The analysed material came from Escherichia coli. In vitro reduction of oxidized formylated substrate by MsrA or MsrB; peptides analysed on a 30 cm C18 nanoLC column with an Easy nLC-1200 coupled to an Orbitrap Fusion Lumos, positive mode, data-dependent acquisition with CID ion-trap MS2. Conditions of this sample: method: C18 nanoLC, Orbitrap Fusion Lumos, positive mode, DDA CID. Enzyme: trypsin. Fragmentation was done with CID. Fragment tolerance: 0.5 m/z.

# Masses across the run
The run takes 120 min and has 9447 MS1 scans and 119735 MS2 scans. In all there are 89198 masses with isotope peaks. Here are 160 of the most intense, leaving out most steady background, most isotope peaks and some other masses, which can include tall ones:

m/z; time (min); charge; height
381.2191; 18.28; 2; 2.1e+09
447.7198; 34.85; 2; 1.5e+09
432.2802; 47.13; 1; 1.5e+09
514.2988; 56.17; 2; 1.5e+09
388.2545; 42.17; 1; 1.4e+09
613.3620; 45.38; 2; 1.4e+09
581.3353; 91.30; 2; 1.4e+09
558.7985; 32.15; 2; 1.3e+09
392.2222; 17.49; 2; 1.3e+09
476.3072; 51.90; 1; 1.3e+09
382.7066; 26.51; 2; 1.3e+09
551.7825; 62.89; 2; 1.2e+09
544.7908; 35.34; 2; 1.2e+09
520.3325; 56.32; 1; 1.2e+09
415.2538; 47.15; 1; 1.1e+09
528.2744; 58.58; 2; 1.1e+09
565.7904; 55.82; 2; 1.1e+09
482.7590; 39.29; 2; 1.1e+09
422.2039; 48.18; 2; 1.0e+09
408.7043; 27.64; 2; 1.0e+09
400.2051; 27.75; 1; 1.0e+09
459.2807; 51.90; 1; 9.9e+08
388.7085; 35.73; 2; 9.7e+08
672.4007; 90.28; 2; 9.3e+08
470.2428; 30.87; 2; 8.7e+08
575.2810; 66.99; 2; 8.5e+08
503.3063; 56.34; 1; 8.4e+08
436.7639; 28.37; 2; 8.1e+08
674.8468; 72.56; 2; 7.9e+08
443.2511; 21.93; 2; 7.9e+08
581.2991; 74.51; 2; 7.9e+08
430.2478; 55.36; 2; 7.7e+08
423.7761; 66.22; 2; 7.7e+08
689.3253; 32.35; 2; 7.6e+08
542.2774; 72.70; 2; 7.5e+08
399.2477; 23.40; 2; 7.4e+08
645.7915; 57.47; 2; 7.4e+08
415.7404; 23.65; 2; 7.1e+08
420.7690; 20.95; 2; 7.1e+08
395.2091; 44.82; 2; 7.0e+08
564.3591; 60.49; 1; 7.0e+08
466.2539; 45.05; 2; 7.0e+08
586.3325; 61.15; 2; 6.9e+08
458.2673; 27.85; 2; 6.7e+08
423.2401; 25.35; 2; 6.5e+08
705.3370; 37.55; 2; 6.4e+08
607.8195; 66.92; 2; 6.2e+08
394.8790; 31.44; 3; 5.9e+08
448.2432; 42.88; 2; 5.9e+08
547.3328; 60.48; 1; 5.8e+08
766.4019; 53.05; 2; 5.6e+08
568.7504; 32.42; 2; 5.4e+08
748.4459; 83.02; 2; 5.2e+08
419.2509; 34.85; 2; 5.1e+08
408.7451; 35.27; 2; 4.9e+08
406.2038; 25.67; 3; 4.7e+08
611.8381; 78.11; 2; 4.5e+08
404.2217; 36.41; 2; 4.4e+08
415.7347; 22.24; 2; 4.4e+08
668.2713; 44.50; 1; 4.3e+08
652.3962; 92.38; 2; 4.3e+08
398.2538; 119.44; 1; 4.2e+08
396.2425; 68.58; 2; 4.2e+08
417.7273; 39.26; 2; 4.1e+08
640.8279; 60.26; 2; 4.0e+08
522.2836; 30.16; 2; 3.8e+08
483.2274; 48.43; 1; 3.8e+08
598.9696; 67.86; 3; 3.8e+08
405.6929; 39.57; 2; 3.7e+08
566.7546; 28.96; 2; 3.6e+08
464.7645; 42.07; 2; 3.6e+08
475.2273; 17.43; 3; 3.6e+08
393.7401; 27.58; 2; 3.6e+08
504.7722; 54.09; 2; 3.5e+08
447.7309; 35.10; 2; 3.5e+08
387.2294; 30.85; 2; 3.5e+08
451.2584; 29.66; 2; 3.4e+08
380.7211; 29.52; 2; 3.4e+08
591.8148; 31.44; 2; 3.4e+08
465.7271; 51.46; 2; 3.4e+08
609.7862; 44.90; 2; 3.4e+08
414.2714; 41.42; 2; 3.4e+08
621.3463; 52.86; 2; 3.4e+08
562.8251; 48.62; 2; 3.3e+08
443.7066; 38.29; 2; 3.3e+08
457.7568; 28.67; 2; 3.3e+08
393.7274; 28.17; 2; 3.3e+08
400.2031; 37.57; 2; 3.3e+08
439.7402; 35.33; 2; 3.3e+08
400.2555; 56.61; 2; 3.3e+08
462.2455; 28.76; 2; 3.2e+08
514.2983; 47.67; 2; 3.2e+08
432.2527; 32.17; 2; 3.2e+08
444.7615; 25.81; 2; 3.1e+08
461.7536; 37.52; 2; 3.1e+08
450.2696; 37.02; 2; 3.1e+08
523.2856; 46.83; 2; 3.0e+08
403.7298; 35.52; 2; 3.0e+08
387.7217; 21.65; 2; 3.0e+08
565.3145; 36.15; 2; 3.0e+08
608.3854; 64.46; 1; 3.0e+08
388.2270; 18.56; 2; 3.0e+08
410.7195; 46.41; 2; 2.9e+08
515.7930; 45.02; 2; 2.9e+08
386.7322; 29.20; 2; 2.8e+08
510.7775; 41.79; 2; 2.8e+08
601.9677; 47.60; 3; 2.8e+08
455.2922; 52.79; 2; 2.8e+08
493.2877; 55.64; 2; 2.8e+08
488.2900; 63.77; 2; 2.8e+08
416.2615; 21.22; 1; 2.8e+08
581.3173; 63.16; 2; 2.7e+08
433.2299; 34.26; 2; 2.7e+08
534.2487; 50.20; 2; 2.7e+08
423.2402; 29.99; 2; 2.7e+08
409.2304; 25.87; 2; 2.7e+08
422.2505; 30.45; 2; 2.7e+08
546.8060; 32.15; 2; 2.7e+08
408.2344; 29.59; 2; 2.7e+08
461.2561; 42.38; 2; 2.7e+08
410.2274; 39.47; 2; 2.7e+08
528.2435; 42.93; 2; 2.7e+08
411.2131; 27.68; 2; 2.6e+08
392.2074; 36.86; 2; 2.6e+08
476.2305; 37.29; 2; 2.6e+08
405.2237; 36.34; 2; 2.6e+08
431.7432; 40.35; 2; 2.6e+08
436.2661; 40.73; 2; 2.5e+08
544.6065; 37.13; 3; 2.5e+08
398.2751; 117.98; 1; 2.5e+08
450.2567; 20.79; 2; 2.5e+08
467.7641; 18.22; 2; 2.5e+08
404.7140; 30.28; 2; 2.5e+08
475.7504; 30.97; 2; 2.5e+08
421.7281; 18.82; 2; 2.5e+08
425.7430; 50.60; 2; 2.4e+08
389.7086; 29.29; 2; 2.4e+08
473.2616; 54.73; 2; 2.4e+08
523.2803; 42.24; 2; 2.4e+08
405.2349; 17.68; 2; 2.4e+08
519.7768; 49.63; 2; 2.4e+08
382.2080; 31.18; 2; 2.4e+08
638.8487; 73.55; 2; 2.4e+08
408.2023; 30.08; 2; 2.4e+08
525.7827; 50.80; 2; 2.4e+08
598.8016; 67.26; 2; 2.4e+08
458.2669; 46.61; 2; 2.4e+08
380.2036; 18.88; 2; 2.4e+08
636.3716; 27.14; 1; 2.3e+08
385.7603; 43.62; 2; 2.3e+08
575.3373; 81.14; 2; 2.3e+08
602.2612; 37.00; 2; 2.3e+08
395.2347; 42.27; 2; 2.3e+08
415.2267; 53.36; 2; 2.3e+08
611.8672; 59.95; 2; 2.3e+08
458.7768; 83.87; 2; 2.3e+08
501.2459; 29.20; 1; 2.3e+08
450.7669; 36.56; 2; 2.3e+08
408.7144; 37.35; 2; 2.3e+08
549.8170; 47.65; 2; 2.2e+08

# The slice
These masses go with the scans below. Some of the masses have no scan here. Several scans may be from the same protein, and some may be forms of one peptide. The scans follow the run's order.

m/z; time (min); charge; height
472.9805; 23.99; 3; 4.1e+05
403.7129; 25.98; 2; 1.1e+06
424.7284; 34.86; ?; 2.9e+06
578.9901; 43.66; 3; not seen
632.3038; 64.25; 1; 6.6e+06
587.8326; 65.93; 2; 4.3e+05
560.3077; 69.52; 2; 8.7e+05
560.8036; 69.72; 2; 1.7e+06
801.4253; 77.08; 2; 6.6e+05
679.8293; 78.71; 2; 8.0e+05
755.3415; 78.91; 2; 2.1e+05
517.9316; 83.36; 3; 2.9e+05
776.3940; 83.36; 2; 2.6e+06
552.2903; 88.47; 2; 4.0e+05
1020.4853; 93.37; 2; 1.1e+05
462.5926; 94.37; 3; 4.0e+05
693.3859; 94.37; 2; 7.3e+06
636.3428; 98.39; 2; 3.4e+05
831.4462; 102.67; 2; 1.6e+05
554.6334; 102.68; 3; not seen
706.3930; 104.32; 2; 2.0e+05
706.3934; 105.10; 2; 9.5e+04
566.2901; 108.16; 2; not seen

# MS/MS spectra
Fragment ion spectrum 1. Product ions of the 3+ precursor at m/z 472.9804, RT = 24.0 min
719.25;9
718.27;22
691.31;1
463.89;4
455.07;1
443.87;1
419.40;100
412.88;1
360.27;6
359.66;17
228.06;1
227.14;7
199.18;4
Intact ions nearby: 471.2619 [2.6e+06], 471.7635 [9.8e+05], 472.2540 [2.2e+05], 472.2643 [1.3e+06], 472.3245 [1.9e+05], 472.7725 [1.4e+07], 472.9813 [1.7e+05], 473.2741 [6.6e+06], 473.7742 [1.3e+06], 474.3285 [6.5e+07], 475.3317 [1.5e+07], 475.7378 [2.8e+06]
Peptide: not identified

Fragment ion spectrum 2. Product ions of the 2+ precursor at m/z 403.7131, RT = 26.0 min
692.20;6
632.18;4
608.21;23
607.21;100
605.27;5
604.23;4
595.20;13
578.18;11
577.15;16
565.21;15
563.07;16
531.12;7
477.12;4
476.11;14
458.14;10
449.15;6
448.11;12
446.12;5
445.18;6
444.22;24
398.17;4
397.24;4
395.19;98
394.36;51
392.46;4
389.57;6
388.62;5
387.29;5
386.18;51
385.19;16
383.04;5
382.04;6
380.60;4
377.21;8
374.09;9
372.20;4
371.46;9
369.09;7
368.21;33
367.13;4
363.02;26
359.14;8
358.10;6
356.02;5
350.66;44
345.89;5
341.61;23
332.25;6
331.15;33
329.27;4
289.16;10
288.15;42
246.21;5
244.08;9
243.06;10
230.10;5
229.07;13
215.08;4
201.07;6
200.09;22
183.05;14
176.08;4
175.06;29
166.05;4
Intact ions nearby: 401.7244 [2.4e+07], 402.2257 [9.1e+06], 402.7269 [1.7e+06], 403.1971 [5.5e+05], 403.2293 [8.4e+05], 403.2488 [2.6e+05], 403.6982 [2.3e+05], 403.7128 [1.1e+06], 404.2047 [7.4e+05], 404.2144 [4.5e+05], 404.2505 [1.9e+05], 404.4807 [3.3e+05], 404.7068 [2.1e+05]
Peptide: AQM(diox)IGVR (confidence 85%)
Source protein: Nicotinamide-nucleotide amidohydrolase PncC (pncC, P0A6G3)
Peak annotations:
y(1): 175.06
b(2)-17: 183.05
b(2): 200.09
y(3): 331.15
b(3): 363.02
y(6)^2+: 368.21
precursor-18^2+: 395.19
y(4): 444.22
y(4) iso1: 445.18
a(4): 448.11
b(4)-18: 458.14
b(4): 476.11
b(4) iso1: 477.12
a(6): 604.23
y(5): 607.21
y(5) iso1: 608.21
b(6): 632.18

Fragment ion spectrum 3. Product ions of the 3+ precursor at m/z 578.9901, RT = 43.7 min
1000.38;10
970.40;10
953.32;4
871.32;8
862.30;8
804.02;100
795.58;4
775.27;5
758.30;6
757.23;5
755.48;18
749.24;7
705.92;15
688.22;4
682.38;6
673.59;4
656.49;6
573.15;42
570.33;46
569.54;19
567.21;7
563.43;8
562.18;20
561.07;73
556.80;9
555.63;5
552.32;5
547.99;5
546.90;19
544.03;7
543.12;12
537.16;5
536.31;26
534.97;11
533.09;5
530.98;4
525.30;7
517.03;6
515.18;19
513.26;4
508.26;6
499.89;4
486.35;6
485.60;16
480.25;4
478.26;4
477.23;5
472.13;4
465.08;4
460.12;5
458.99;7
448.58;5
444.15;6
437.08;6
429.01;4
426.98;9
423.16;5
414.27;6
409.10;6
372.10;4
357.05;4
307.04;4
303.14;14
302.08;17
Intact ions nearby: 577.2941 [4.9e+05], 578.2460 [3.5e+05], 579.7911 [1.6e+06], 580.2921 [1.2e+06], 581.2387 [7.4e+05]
Peptide: no reliable match

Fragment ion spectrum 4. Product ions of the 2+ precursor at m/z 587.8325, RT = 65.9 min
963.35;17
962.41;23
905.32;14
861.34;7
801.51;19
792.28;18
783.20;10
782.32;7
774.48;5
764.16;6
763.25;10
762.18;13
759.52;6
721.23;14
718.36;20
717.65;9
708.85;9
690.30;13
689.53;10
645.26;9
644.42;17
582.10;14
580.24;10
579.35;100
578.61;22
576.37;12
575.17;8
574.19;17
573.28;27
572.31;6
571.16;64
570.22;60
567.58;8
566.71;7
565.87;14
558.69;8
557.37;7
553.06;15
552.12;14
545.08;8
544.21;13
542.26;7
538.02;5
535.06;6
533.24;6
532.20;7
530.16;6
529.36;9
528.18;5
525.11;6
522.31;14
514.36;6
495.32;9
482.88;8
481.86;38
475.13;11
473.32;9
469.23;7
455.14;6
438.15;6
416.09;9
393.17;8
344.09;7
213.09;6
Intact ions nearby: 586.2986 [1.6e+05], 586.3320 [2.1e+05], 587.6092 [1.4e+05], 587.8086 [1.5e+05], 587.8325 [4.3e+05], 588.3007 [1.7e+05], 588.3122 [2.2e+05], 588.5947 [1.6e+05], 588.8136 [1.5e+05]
Peptide: VLTVW(diox)QQLR (confidence 85%)
Source protein: Alanine racemase, catabolic (dadX, Q8X4I9)
Peak annotations:
b(2): 213.09
y(3): 416.09
y(7)^2+: 481.86
y(4): 544.21
precursor-18^2+: 578.61
b(6): 759.52
y(5): 762.18
y(6): 861.34
y(7): 962.41
y(7) iso1: 963.35

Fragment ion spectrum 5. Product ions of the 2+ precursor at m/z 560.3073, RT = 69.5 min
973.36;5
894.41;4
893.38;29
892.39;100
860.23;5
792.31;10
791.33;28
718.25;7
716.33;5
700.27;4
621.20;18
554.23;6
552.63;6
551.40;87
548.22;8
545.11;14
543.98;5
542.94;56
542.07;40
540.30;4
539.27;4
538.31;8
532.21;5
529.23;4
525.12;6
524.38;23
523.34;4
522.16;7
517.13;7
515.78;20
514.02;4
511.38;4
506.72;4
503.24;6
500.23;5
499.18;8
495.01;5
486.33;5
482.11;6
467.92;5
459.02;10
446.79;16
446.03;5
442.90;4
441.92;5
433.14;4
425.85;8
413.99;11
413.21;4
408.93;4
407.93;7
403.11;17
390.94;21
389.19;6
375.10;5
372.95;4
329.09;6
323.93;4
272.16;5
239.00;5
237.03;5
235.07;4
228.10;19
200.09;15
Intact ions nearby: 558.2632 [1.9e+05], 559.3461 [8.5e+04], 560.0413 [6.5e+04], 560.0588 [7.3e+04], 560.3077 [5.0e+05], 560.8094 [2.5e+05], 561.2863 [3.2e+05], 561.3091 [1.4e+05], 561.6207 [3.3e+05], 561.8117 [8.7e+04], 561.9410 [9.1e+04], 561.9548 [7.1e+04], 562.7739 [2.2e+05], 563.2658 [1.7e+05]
Peptide: NITGIVM(ox)DLK (confidence 99%)
Source protein: Protease 4 (sppA, P08395)
Peak annotations:
a(2): 200.09
b(2): 228.10
b(3): 329.09
y(3): 375.10
y(8)^2+: 446.79
b(5)-17: 482.11
b(5): 499.18
y(9)^2+: 503.24
y(4): 522.16
precursor-18^2+: 551.40
y(5): 621.20
y(6)-18: 716.33
y(7): 791.33
y(7) iso1: 792.31
b(8): 860.23
y(8): 892.39
y(8) iso1: 893.38
b(9): 973.36

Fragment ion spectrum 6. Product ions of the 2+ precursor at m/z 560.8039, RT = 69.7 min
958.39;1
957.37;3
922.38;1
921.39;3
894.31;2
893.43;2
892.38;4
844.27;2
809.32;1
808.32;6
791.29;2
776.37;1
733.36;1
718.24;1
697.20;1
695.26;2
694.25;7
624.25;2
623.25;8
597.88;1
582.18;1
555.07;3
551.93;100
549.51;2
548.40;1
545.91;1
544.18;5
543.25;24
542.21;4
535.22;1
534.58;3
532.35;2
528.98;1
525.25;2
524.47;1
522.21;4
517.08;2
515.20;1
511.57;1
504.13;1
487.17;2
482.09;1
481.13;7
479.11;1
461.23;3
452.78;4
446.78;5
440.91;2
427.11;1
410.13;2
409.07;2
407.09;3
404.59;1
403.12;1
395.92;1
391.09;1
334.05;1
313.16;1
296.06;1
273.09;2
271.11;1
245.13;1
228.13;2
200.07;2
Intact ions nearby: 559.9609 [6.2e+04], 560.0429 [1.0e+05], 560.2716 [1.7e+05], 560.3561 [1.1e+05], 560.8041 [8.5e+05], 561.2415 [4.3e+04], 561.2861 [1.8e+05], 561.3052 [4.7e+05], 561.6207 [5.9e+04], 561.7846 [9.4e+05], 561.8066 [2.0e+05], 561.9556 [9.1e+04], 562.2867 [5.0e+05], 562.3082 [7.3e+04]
Peptide: QALNATDFLK (confidence 99%)
Source protein: Exopolyphosphatase (ppx, P0AFL8)
Peak annotations:
y(3): 407.09
b(4)-18: 409.07
b(4)-17: 410.13
y(8)^2+: 461.23
b(5)-17: 481.13
b(5)-17 iso1: 482.09
y(4): 522.21
precursor-18^2+: 551.93
y(5): 623.25
y(5) iso1: 624.25
y(6): 694.25
y(6) iso1: 695.26
y(7): 808.32
y(7) iso1: 809.32
y(8): 921.39
y(8) iso1: 922.38
b(9)-17: 957.37
b(9)-17 iso1: 958.39

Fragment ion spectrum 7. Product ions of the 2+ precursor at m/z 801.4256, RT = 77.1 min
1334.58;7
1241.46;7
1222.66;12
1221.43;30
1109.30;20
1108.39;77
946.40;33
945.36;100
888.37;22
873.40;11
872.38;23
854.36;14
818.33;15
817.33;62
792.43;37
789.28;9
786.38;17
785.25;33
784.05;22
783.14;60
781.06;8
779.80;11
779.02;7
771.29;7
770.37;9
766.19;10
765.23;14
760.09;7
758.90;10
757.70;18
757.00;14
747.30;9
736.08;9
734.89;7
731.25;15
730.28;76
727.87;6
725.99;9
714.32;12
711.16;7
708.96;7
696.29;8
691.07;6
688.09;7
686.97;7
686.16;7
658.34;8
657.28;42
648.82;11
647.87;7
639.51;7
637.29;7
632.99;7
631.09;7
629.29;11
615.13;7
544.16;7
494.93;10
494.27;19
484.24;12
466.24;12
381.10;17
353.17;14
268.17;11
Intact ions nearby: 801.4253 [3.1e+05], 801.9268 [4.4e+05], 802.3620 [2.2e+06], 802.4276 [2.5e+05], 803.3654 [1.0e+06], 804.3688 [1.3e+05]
Peptide: PGIILYGASPSGQWR (confidence 99%)
Source protein: Alanine racemase, catabolic (dadX, Q8X4I9)
Peak annotations:
b(3): 268.17
a(4): 353.17
b(4): 381.10
a(5): 466.24
b(5): 494.27
y(5)-18: 615.13
a(6): 629.29
b(6): 657.28
b(6) iso1: 658.34
b(7)-18: 696.29
b(7): 714.32
y(6): 730.28
y(6) iso1: 731.25
b(8): 785.25
b(8) iso1: 786.38
precursor-18^2+: 792.43
y(7): 817.33
y(7) iso1: 818.33
b(9)-18: 854.36
b(9): 872.38
b(9) iso1: 873.40
y(8): 888.37
y(9): 945.36
y(9) iso1: 946.40
y(10): 1108.39
y(10) iso1: 1109.30
y(11): 1221.43
b(13): 1241.46
y(12): 1334.58

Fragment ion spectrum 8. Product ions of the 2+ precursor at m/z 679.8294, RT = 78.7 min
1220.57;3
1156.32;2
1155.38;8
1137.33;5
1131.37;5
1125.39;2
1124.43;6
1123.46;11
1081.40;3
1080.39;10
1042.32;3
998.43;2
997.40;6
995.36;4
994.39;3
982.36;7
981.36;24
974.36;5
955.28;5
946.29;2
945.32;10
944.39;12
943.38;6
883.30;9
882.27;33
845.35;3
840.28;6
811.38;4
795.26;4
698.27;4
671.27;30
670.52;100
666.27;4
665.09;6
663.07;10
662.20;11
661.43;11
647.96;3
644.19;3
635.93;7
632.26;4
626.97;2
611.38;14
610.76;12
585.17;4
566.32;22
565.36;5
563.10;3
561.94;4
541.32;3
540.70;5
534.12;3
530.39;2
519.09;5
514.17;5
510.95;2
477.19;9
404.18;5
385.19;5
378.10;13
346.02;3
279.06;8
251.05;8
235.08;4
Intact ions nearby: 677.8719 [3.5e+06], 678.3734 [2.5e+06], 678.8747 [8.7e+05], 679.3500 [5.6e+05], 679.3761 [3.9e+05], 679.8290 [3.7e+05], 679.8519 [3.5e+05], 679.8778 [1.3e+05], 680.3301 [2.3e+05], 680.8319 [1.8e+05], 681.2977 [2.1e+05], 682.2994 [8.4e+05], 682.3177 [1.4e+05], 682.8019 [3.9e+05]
Peptide: DYVVSM(diox)LDSLGK (confidence 90%)
Source protein: Cytosol non-specific dipeptidase (pepD, P15288)
Peak annotations:
a(2): 251.05
b(2): 279.06
b(3): 378.10
y(4): 404.18
b(4): 477.19
y(5): 519.09
y(10)^2+: 540.70
y(6): 632.26
precursor-18^2+: 670.52
y(7): 795.26
b(7): 840.28
y(8): 882.27
y(8) iso1: 883.30
b(8): 955.28
y(9): 981.36
y(9) iso1: 982.36
b(9): 1042.32
y(10): 1080.39
y(10) iso1: 1081.40
b(10)-18: 1137.33
b(10): 1155.38
b(10) iso1: 1156.32

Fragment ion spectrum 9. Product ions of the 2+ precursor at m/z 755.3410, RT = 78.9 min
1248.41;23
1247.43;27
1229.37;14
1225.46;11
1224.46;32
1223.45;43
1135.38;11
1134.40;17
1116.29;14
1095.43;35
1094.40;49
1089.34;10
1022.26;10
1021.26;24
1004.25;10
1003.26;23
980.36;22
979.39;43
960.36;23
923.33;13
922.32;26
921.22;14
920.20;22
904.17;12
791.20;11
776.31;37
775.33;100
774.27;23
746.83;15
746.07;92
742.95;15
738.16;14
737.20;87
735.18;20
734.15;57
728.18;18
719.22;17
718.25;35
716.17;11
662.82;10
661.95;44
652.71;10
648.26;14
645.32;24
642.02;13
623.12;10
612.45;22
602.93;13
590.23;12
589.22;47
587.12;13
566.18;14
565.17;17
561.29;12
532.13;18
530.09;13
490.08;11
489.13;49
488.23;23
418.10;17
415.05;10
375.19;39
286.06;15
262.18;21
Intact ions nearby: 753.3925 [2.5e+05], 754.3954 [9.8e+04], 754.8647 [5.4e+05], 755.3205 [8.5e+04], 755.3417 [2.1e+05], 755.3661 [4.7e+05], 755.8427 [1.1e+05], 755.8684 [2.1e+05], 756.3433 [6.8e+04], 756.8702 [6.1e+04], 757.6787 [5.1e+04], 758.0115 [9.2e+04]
Peptide: EQEYWEGVAGWR (confidence 99%)
Source protein: Exopolyphosphatase (ppx, P0AFL8)
Peak annotations:
y(3): 418.10
y(4): 489.13
y(4) iso1: 490.08
b(4)-18: 532.13
y(6): 645.32
b(5)-18: 718.25
precursor-18^2+: 746.07
y(7): 774.27
b(7)-18: 904.17
b(7): 922.32
b(7) iso1: 923.33
y(8): 960.36
b(8)-18: 1003.26
b(8)-18 iso1: 1004.25
b(8): 1021.26
b(8) iso1: 1022.26

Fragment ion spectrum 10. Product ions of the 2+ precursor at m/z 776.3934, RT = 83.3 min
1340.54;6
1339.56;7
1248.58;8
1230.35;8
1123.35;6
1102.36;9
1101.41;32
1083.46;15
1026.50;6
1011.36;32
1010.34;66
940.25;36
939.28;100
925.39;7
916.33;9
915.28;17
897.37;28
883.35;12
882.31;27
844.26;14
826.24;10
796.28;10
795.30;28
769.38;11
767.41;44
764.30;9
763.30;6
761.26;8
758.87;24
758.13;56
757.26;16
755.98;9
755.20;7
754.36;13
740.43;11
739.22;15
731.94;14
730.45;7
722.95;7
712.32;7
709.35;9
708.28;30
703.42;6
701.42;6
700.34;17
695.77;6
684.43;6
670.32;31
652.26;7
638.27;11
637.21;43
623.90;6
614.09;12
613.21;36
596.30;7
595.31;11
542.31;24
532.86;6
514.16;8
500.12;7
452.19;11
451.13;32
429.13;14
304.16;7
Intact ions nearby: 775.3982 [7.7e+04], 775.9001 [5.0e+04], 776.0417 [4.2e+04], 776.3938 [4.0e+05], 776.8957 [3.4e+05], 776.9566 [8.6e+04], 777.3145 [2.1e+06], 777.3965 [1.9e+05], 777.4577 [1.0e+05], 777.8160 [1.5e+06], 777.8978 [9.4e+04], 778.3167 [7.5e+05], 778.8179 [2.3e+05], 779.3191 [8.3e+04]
Peptide: VITDIAGSSAWFER (confidence 99%)
Source protein: Nicotinamide-nucleotide amidohydrolase PncC (pncC, P0A6G3)
Peak annotations:
y(2): 304.16
b(4): 429.13
y(3): 451.13
y(3) iso1: 452.19
a(5): 514.16
b(5): 542.31
b(6)-18: 595.31
b(6): 613.21
b(6) iso1: 614.09
y(4): 637.21
y(4) iso1: 638.27
b(7)-18: 652.26
b(7): 670.32
y(5): 708.28
y(5) iso1: 709.35
b(8)-18: 739.22
b(8): 757.26
precursor-18^2+: 767.41
y(6): 795.30
y(6) iso1: 796.28
b(9)-18: 826.24
b(9): 844.26
y(7): 882.31
y(7) iso1: 883.35
b(10)-18: 897.37
b(10): 915.28
b(10) iso1: 916.33
y(8): 939.28
y(8) iso1: 940.25
y(9): 1010.34
y(9) iso1: 1011.36
b(11)-18: 1083.46
b(11): 1101.41
b(11) iso1: 1102.36
y(10): 1123.35
b(12): 1248.58
y(12): 1339.56
y(12) iso1: 1340.54

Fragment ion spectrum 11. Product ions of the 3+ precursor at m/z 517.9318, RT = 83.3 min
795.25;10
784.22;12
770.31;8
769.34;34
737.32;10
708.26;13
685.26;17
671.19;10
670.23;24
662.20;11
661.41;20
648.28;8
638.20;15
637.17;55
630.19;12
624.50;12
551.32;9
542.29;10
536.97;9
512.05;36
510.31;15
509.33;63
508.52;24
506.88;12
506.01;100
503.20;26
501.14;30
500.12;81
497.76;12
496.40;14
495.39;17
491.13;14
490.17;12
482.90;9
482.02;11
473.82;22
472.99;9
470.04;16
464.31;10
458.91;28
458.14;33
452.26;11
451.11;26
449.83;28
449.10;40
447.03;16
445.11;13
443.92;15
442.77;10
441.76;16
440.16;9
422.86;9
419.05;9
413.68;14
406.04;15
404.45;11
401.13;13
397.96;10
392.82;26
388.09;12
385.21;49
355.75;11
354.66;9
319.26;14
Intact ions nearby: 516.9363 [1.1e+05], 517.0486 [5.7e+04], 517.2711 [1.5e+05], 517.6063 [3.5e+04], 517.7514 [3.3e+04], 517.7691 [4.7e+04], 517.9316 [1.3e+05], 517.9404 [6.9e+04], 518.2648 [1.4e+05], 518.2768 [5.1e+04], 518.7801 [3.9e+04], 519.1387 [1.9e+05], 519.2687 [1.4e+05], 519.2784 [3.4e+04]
Same neutral mass as scan 10, in a different charge state and at about the same time. Recurring here: that scan's y(3), y(4), y(5) and y(6).
Peptide: VITDIAGSSAWFER (confidence 99%)
Source protein: Nicotinamide-nucleotide amidohydrolase PncC (pncC, P0A6G3)
Peak annotations:
b(9)^2+: 422.86
y(7)^2+: 441.76
b(10)-18^2+: 449.10
y(3): 451.11
y(3) iso1: 452.26
b(10)^2+: 458.14
y(9)^2+: 506.01
precursor-18^3+: 512.05
b(5) or b(11)-18^2+: 542.29
b(11)^2+: 551.32
y(4): 637.17
y(4) iso1: 638.20
b(7) or y(12)^2+: 670.23
y(5): 708.26
y(6): 795.25

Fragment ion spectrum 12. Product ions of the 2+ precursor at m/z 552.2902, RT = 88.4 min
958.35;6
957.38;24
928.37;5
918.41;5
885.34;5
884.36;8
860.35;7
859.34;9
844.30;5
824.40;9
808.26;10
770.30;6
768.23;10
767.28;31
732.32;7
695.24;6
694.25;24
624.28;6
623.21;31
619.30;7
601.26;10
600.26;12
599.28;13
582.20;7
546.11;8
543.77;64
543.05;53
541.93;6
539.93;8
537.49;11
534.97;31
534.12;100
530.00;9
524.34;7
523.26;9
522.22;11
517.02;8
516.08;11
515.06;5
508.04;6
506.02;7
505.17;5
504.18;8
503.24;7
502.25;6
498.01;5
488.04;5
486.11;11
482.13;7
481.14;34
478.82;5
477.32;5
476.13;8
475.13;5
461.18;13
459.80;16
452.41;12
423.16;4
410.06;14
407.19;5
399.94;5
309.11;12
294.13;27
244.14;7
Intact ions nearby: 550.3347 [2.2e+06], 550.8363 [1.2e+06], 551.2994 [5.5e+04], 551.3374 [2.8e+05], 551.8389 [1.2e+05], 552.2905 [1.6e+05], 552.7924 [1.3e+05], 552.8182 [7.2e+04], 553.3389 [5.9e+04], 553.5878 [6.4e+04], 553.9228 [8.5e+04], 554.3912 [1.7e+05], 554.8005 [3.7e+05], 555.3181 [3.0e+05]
Against scan 6, the neutral mass is about 17.03 Da lighter. Recurring here: that scan's y(3), y(4), y(5), y(6), y(7) and y(8)^2+.
Peptide: (pyro)-QALNATDFLK (confidence 99%)
Source protein: Exopolyphosphatase (ppx, P0AFL8)
Peak annotations:
y(3): 407.19
b(4): 410.06
y(8)^2+: 461.18
b(5): 481.14
b(5) iso1: 482.13
y(4)-18: 504.18
y(4): 522.22
precursor-18^2+: 543.05
b(6): 582.20
y(5): 623.21
y(5) iso1: 624.28
y(6): 694.25
y(6) iso1: 695.24
y(7): 808.26
b(8): 844.30
b(9): 957.38
b(9) iso1: 958.35

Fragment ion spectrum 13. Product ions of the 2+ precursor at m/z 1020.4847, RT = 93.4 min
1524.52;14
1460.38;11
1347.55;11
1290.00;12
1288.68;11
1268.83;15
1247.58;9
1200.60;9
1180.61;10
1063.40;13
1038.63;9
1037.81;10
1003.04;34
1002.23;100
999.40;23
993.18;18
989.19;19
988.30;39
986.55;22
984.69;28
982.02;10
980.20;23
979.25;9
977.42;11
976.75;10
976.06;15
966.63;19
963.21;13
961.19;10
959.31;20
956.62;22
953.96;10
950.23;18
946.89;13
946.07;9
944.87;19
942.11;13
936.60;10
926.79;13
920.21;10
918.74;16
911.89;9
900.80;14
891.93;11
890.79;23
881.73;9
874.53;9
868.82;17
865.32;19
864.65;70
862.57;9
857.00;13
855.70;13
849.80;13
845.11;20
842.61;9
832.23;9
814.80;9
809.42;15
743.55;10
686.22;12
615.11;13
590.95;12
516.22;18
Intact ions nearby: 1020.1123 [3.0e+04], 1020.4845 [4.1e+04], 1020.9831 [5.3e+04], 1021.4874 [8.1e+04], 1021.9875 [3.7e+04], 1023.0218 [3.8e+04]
Peptide: M(ox)TDSELM(ox)QLSEQVGQALK (confidence 90%)
Source protein: Nicotinamide-nucleotide amidohydrolase PncC (pncC, P0A6G3)
Peak annotations:
y(5): 516.22
y(7): 743.55
b(8)-18: 950.23
b(9)-18: 1063.40
y(11): 1200.60
y(12): 1347.55
b(13): 1524.52

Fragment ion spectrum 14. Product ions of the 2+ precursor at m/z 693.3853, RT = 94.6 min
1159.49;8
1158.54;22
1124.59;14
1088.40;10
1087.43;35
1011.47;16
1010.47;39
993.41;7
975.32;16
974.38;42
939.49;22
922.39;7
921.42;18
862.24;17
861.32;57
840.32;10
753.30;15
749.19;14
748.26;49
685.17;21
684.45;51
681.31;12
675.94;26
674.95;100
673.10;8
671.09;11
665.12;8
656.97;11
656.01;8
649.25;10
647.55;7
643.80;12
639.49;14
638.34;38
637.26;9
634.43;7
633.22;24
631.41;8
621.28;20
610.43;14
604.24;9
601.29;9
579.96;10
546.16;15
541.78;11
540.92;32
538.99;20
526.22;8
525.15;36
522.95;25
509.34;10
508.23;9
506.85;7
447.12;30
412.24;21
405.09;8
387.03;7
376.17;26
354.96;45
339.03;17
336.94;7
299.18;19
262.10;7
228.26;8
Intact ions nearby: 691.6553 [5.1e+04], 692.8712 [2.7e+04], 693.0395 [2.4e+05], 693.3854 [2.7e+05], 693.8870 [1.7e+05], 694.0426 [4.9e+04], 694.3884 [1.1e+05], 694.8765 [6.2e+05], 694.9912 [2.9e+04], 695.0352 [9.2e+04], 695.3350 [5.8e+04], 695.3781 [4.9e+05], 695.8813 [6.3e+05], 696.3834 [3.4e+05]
Peptide: NLALLLDSVANDK (confidence 99%)
Source protein: Cytosol non-specific dipeptidase (pepD, P15288)
Peak annotations:
y(2): 262.10
b(3): 299.18
y(3): 376.17
b(4): 412.24
y(4): 447.12
b(5)-17: 508.23
b(5): 525.15
b(5) iso1: 526.22
y(5): 546.16
y(11)^2+: 579.96
b(6)-17: 621.28
y(6): 633.22
b(6): 638.34
b(6) iso1: 639.49
precursor-18^2+: 684.45
y(7): 748.26
y(7) iso1: 749.19
b(7): 753.30
b(8): 840.32
y(8): 861.32
y(8) iso1: 862.24
b(9)-18: 921.42
b(9): 939.49
y(9): 974.38
y(9) iso1: 975.32
b(10)-17: 993.41
b(10): 1010.47
b(10) iso1: 1011.47
y(10): 1087.43
y(10) iso1: 1088.40
b(11): 1124.59
y(11): 1158.54
y(11) iso1: 1159.49

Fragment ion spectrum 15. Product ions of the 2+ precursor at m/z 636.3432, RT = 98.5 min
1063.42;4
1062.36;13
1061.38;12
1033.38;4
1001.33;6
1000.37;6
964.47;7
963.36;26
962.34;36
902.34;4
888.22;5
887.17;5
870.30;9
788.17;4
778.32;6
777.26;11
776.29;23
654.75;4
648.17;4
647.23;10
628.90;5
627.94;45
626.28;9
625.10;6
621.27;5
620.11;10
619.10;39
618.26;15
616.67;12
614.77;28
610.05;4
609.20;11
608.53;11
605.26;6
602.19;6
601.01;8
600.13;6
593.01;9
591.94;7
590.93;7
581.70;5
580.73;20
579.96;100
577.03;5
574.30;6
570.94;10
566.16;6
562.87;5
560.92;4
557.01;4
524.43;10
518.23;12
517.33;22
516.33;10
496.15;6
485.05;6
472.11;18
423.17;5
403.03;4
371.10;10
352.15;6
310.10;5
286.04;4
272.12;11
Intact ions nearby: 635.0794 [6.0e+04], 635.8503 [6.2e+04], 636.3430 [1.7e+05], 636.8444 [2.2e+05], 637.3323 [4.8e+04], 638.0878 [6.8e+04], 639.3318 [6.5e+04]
Peptide: IPVWEEFVPR (confidence 99%)
Source protein: Dipeptide transport system permease protein DppB (dppB, P0AEG0)
Peak annotations:
y(2): 272.12
b(3): 310.10
y(3): 371.10
b(4): 496.15
y(4): 518.23
y(9)^2+: 579.96
b(5): 625.10
y(5): 647.23
y(5) iso1: 648.17
y(6): 776.29
y(6) iso1: 777.26
y(7): 962.34
y(7) iso1: 963.36
b(8): 1000.37
y(8): 1061.38

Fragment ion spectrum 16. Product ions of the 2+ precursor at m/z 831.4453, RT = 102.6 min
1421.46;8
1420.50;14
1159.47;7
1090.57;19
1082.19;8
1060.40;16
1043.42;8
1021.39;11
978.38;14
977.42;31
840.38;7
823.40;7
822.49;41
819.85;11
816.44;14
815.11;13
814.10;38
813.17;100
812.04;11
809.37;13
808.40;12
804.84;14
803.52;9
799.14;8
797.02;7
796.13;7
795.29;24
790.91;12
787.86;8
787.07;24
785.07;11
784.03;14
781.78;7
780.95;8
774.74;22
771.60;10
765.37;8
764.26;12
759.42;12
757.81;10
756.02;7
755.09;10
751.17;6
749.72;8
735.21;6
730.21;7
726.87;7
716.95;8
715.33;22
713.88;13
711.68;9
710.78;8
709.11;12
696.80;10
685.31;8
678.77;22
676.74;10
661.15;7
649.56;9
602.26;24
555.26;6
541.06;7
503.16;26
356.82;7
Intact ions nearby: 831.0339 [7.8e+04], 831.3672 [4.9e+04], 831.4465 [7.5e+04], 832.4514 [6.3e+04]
Peptide: LQENSLFDIVNTIR (confidence 99%)
Source protein: Protease 4 (sppA, P08395)
Peak annotations:
y(4): 503.16
b(5)-17: 555.26
y(5): 602.26
b(6): 685.31
y(12)^2+: 710.78
y(6): 715.33
y(13)^2+: 774.74
precursor-18^2+: 822.49
y(8): 977.42
y(8) iso1: 978.38
b(9)-17: 1043.42
b(9): 1060.40
y(9): 1090.57
b(10): 1159.47
y(12): 1420.50
y(12) iso1: 1421.46

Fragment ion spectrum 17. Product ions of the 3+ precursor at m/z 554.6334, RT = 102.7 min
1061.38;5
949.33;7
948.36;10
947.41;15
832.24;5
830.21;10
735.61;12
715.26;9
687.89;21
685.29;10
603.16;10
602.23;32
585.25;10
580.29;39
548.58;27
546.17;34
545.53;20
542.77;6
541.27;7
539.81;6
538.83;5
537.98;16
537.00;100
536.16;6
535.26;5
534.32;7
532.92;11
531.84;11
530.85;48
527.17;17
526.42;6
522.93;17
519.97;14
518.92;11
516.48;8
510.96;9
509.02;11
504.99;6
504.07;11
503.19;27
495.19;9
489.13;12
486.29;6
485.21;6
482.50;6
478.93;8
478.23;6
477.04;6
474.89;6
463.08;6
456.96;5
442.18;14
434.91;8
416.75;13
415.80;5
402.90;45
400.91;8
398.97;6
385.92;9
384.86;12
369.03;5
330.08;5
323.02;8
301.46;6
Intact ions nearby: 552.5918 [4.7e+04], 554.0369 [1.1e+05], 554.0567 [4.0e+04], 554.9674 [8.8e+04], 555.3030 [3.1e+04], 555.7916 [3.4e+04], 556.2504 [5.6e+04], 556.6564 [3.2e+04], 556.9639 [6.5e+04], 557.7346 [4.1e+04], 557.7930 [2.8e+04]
The same neutral mass as scan 16, at another charge and at about the same time. Recurring here: scan 16's b(6), y(4), y(5) and y(6).
Peptide: LQENSLFDIVNTIR (confidence 99%)
Source protein: Protease 4 (sppA, P08395)
Peak annotations:
y(7)^2+: 415.80
b(7)^2+: 416.75
y(8)^2+: 489.13
y(4): 503.19
y(4) iso1: 504.07
b(9)^2+: 530.85
y(9)-18^2+: 537.00
y(9)^2+: 546.17
precursor-18^3+: 548.58
b(10)^2+: 580.29
y(5)-17: 585.25
y(5): 602.23
y(5) iso1: 603.16
b(6): 685.29
b(12)^2+: 687.89
y(6): 715.26
y(7): 830.21
b(7): 832.24
b(8): 947.41
b(8) iso1: 948.36

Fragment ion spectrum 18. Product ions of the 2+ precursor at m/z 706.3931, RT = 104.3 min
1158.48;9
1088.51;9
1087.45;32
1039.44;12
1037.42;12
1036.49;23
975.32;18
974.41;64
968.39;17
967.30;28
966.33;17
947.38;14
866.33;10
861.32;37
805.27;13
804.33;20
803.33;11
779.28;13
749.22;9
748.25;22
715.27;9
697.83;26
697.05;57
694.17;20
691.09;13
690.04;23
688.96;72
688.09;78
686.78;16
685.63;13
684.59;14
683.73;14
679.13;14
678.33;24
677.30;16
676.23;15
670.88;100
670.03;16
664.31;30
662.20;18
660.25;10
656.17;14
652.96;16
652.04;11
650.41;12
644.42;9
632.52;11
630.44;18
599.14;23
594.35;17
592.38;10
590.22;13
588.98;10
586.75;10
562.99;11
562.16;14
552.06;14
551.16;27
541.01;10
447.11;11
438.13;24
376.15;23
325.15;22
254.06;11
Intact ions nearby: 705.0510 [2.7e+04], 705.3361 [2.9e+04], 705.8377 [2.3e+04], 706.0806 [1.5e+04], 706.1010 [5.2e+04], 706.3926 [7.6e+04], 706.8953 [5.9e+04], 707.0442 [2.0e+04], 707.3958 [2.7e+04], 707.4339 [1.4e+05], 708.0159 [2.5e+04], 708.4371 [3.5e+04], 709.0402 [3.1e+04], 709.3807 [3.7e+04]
Against scan 14, this peptide measures about 26.02 Da heavier. Recurring here: that scan's y(3), y(4), y(7), y(8), y(9), y(10) and y(11). Moved by the same mass: scan 14's b(3) to 325.15, b(4) to 438.13, b(5) to 551.16, b(6) to 664.31, b(7) to 779.28.
Peptide: (+26)-NLALLLDSVANDK (confidence 90%)
Source protein: Cytosol non-specific dipeptidase (pepD, P15288)
Peak annotations:
b(2): 254.06
b(3): 325.15
y(3): 376.15
b(4): 438.13
y(4): 447.11
b(5): 551.16
b(6): 664.31
precursor-18^2+: 697.05
y(7): 748.25
y(7) iso1: 749.22
b(7): 779.28
y(8): 861.32
b(8): 866.33
b(9)-18: 947.38
y(9): 974.41
y(9) iso1: 975.32
b(10): 1036.49
b(10) iso1: 1037.42
y(10): 1087.45
y(10) iso1: 1088.51
y(11): 1158.48

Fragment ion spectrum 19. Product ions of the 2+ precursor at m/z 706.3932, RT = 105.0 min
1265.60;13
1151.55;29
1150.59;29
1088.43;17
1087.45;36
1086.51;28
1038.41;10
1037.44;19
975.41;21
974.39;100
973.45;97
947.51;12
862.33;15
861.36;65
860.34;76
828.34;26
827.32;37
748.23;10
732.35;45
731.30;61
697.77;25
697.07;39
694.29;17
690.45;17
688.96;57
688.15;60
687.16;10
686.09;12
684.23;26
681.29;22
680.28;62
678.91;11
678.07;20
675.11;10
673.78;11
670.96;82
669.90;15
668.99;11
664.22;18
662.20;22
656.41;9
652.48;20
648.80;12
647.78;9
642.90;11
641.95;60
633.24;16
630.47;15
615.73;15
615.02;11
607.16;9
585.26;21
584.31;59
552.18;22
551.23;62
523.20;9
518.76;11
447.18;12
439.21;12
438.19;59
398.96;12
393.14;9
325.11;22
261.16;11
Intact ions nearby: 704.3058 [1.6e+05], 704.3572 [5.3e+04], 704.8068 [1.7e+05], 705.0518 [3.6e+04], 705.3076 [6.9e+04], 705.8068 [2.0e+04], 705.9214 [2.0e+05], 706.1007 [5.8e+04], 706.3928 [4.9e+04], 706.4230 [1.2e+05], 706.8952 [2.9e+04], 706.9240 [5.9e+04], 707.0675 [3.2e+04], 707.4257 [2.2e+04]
Same precursor as scan 18. The peaks in common include scan 18's b(4), b(5), b(6), y(4), y(7), y(8), y(9) and y(10).
Peptide: (+26)-NLALLLDSVANDK (confidence 85%)
Source protein: Cytosol non-specific dipeptidase (pepD, P15288)
Peak annotations:
b(3): 325.11
b(4): 438.19
b(4) iso1: 439.21
y(4): 447.18
a(5): 523.20
b(5): 551.23
b(5) iso1: 552.18
y(6): 633.24
b(6): 664.22
precursor-18^2+: 697.07
y(7)-17: 731.30
y(7): 748.23
y(8): 861.36
y(8) iso1: 862.33
b(9)-18: 947.51
y(9): 974.39
y(9) iso1: 975.41
y(10): 1087.45
y(10) iso1: 1088.43
b(11): 1150.59
b(12): 1265.60

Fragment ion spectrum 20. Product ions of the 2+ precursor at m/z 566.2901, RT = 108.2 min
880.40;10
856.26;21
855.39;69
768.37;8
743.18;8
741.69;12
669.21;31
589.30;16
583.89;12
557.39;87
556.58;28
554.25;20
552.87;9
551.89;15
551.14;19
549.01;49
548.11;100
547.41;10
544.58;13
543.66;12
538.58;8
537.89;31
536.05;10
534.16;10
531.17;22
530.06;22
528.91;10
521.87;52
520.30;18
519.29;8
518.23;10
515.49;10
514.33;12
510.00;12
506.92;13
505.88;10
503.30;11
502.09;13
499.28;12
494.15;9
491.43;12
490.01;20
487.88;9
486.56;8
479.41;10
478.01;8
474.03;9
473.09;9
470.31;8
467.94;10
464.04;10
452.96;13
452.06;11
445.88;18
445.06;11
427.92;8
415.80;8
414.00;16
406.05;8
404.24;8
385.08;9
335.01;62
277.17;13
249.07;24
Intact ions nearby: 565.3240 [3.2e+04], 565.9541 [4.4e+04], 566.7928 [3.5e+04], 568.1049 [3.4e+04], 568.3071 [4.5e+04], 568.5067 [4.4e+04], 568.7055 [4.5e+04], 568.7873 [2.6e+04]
Peptide: M(diox)ISVFDIFK (confidence 80%)
Source protein: L-serine dehydratase 2 (sdaB, P30744), if the peptide is right
Peak annotations:
a(2): 249.07
b(2): 277.17
y(5)^2+: 335.01
b(4)-18: 445.06
y(4): 521.87
precursor-18^2+: 557.39
y(5): 669.21
y(6): 768.37
y(7): 855.39
y(7) iso1: 856.26

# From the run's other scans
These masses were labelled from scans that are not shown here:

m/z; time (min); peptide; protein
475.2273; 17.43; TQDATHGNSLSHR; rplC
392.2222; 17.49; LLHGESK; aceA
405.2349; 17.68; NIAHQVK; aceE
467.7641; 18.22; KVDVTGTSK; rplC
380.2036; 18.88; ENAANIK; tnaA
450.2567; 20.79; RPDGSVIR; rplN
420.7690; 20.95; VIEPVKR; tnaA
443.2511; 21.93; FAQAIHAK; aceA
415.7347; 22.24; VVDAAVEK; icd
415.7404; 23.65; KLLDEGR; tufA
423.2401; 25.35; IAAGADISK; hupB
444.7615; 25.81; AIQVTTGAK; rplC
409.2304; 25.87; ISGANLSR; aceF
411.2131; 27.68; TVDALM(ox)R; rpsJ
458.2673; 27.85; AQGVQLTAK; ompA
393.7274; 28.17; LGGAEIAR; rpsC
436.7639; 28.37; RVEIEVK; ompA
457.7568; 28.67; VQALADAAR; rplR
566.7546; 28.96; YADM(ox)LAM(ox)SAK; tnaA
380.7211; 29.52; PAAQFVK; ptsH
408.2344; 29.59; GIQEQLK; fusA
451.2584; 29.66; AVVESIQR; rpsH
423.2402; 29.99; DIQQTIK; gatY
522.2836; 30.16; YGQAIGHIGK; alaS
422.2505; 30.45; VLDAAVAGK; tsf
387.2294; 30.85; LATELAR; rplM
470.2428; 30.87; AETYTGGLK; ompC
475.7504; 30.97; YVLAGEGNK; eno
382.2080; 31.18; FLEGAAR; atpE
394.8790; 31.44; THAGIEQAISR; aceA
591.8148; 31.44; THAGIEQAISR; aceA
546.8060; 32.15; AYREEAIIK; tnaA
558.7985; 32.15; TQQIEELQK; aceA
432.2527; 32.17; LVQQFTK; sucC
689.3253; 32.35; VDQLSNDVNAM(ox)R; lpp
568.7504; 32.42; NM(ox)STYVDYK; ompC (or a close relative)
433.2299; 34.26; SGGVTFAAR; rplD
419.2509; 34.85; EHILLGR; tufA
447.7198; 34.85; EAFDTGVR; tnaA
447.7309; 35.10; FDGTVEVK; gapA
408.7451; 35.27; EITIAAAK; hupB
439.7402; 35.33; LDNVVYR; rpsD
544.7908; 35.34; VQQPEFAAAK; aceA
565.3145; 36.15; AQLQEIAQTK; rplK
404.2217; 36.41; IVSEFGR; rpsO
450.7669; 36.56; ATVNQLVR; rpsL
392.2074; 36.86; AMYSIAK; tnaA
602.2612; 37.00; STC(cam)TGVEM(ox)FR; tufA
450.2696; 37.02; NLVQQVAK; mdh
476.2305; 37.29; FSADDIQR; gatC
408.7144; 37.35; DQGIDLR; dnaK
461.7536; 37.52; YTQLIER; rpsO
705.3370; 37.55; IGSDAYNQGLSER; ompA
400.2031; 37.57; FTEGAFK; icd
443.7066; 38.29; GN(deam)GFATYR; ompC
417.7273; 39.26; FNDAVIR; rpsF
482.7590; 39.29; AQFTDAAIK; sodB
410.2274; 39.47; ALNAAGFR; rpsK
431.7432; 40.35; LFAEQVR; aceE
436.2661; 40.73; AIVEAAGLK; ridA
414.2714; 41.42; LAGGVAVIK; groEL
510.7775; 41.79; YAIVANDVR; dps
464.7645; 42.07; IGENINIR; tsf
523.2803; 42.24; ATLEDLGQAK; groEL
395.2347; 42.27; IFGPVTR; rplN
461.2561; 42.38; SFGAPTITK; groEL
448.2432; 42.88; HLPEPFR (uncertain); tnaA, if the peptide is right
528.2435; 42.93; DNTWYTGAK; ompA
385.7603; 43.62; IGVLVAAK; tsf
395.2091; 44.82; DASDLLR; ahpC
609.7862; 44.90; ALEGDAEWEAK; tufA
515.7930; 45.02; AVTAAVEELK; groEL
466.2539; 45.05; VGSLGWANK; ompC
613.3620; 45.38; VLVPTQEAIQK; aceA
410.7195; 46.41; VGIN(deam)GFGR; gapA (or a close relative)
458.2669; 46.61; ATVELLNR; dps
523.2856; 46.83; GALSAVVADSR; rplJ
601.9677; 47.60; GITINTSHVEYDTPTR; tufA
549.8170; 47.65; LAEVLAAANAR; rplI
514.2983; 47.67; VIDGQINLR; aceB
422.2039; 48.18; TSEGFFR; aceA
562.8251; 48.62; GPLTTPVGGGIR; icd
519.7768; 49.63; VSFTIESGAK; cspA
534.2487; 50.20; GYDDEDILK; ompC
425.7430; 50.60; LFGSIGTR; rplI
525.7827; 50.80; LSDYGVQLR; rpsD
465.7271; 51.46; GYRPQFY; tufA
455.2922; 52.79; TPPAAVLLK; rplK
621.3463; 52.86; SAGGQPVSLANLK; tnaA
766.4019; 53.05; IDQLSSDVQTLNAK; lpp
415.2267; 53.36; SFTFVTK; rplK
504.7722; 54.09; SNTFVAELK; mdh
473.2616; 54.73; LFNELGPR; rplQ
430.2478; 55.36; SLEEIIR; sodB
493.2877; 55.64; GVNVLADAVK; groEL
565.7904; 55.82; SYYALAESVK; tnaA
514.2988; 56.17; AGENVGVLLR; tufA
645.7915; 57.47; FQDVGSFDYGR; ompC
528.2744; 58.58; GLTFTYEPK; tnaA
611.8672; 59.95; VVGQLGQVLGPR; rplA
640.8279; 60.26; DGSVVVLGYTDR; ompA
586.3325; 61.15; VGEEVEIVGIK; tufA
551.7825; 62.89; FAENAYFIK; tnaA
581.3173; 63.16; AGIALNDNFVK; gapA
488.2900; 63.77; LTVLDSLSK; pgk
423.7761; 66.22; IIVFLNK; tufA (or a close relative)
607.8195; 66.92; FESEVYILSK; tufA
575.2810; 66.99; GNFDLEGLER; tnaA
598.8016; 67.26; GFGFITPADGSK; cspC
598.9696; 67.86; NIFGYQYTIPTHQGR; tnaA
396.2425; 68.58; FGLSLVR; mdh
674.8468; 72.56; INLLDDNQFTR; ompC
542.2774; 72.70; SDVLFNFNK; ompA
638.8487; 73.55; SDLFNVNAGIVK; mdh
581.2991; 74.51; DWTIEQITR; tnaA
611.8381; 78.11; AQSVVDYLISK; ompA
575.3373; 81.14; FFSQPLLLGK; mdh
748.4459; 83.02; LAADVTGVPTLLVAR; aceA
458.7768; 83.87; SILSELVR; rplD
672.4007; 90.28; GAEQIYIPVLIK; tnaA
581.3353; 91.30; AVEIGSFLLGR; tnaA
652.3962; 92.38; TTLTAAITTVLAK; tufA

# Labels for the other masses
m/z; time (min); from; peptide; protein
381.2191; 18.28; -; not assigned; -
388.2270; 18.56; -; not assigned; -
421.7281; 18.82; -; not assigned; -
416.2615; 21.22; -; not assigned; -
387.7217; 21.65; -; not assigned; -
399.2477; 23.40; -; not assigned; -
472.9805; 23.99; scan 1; not assigned; -
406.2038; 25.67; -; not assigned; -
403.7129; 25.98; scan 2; AQM(diox)IGVR; pncC
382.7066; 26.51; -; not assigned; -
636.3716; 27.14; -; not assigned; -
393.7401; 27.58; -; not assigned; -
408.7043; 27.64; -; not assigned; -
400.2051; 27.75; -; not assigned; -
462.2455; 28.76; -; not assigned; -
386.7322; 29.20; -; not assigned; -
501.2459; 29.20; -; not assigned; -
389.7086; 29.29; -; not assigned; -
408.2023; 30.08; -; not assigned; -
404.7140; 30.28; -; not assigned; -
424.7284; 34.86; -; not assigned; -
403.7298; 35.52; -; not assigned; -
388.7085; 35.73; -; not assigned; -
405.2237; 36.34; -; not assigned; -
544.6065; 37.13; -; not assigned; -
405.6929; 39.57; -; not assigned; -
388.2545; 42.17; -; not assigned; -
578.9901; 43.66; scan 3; not assigned; -
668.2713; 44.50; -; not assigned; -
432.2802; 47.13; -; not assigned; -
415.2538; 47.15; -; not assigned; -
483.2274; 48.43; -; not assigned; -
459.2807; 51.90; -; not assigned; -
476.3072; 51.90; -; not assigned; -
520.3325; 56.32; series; probably a PEG-type polymer or detergent, in a series 44.026 Da apart in neutral mass; -
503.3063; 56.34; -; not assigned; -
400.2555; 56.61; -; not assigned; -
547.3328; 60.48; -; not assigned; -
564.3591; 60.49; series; probably a PEG-type polymer or detergent, in a series 44.026 Da apart in neutral mass; -
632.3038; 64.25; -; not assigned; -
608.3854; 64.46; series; probably a PEG-type polymer or detergent, in a series 44.026 Da apart in neutral mass; -
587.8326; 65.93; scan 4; VLTVW(diox)QQLR; dadX
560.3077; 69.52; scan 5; NITGIVM(ox)DLK; sppA
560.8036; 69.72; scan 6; QALNATDFLK; ppx
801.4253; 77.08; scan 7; PGIILYGASPSGQWR; dadX
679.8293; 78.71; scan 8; DYVVSM(diox)LDSLGK; pepD
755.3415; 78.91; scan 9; EQEYWEGVAGWR; ppx
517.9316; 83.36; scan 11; VITDIAGSSAWFER; pncC
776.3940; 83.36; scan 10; VITDIAGSSAWFER; pncC
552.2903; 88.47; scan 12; (pyro)-QALNATDFLK; ppx
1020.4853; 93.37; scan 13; M(ox)TDSELM(ox)QLSEQVGQALK; pncC
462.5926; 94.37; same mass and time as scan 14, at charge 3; NLALLLDSVANDK; pepD
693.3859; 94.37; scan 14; NLALLLDSVANDK; pepD
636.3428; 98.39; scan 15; IPVWEEFVPR; dppB
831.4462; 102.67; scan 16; LQENSLFDIVNTIR; sppA
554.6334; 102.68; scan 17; LQENSLFDIVNTIR; sppA
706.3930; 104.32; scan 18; (+26)-NLALLLDSVANDK; pepD
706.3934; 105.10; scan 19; (+26)-NLALLLDSVANDK; pepD
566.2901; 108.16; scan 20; M(diox)ISVFDIFK (uncertain); sdaB, if the peptide is right
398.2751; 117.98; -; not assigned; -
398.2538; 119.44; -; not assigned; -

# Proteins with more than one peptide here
- Scans 2, 10, 11 and 13: 3 peptides of Nicotinamide-nucleotide amidohydrolase PncC (pncC, P0A6G3). These scans cover residues 1-18, 38-51 and 62-68 of its 165 residues.
- Scans 4 and 7: 2 peptides of Alanine racemase, catabolic (dadX, Q8X4I9). These scans cover residues 138-146 and 208-222 of its 356 residues.
- Scans 5, 16 and 17: 2 peptides of Protease 4 (sppA, P08395). These scans cover residues 92-105 and 112-121 of its 618 residues.
- Scans 6, 9 and 12: 2 peptides of Exopolyphosphatase (ppx, P0AFL8). These scans cover residues 94-103 and 489-500 of its 513 residues.
- Scans 8, 14, 18 and 19: 2 peptides of Cytosol non-specific dipeptidase (pepD, P15288). These scans cover residues 297-309 and 373-384 of its 485 residues.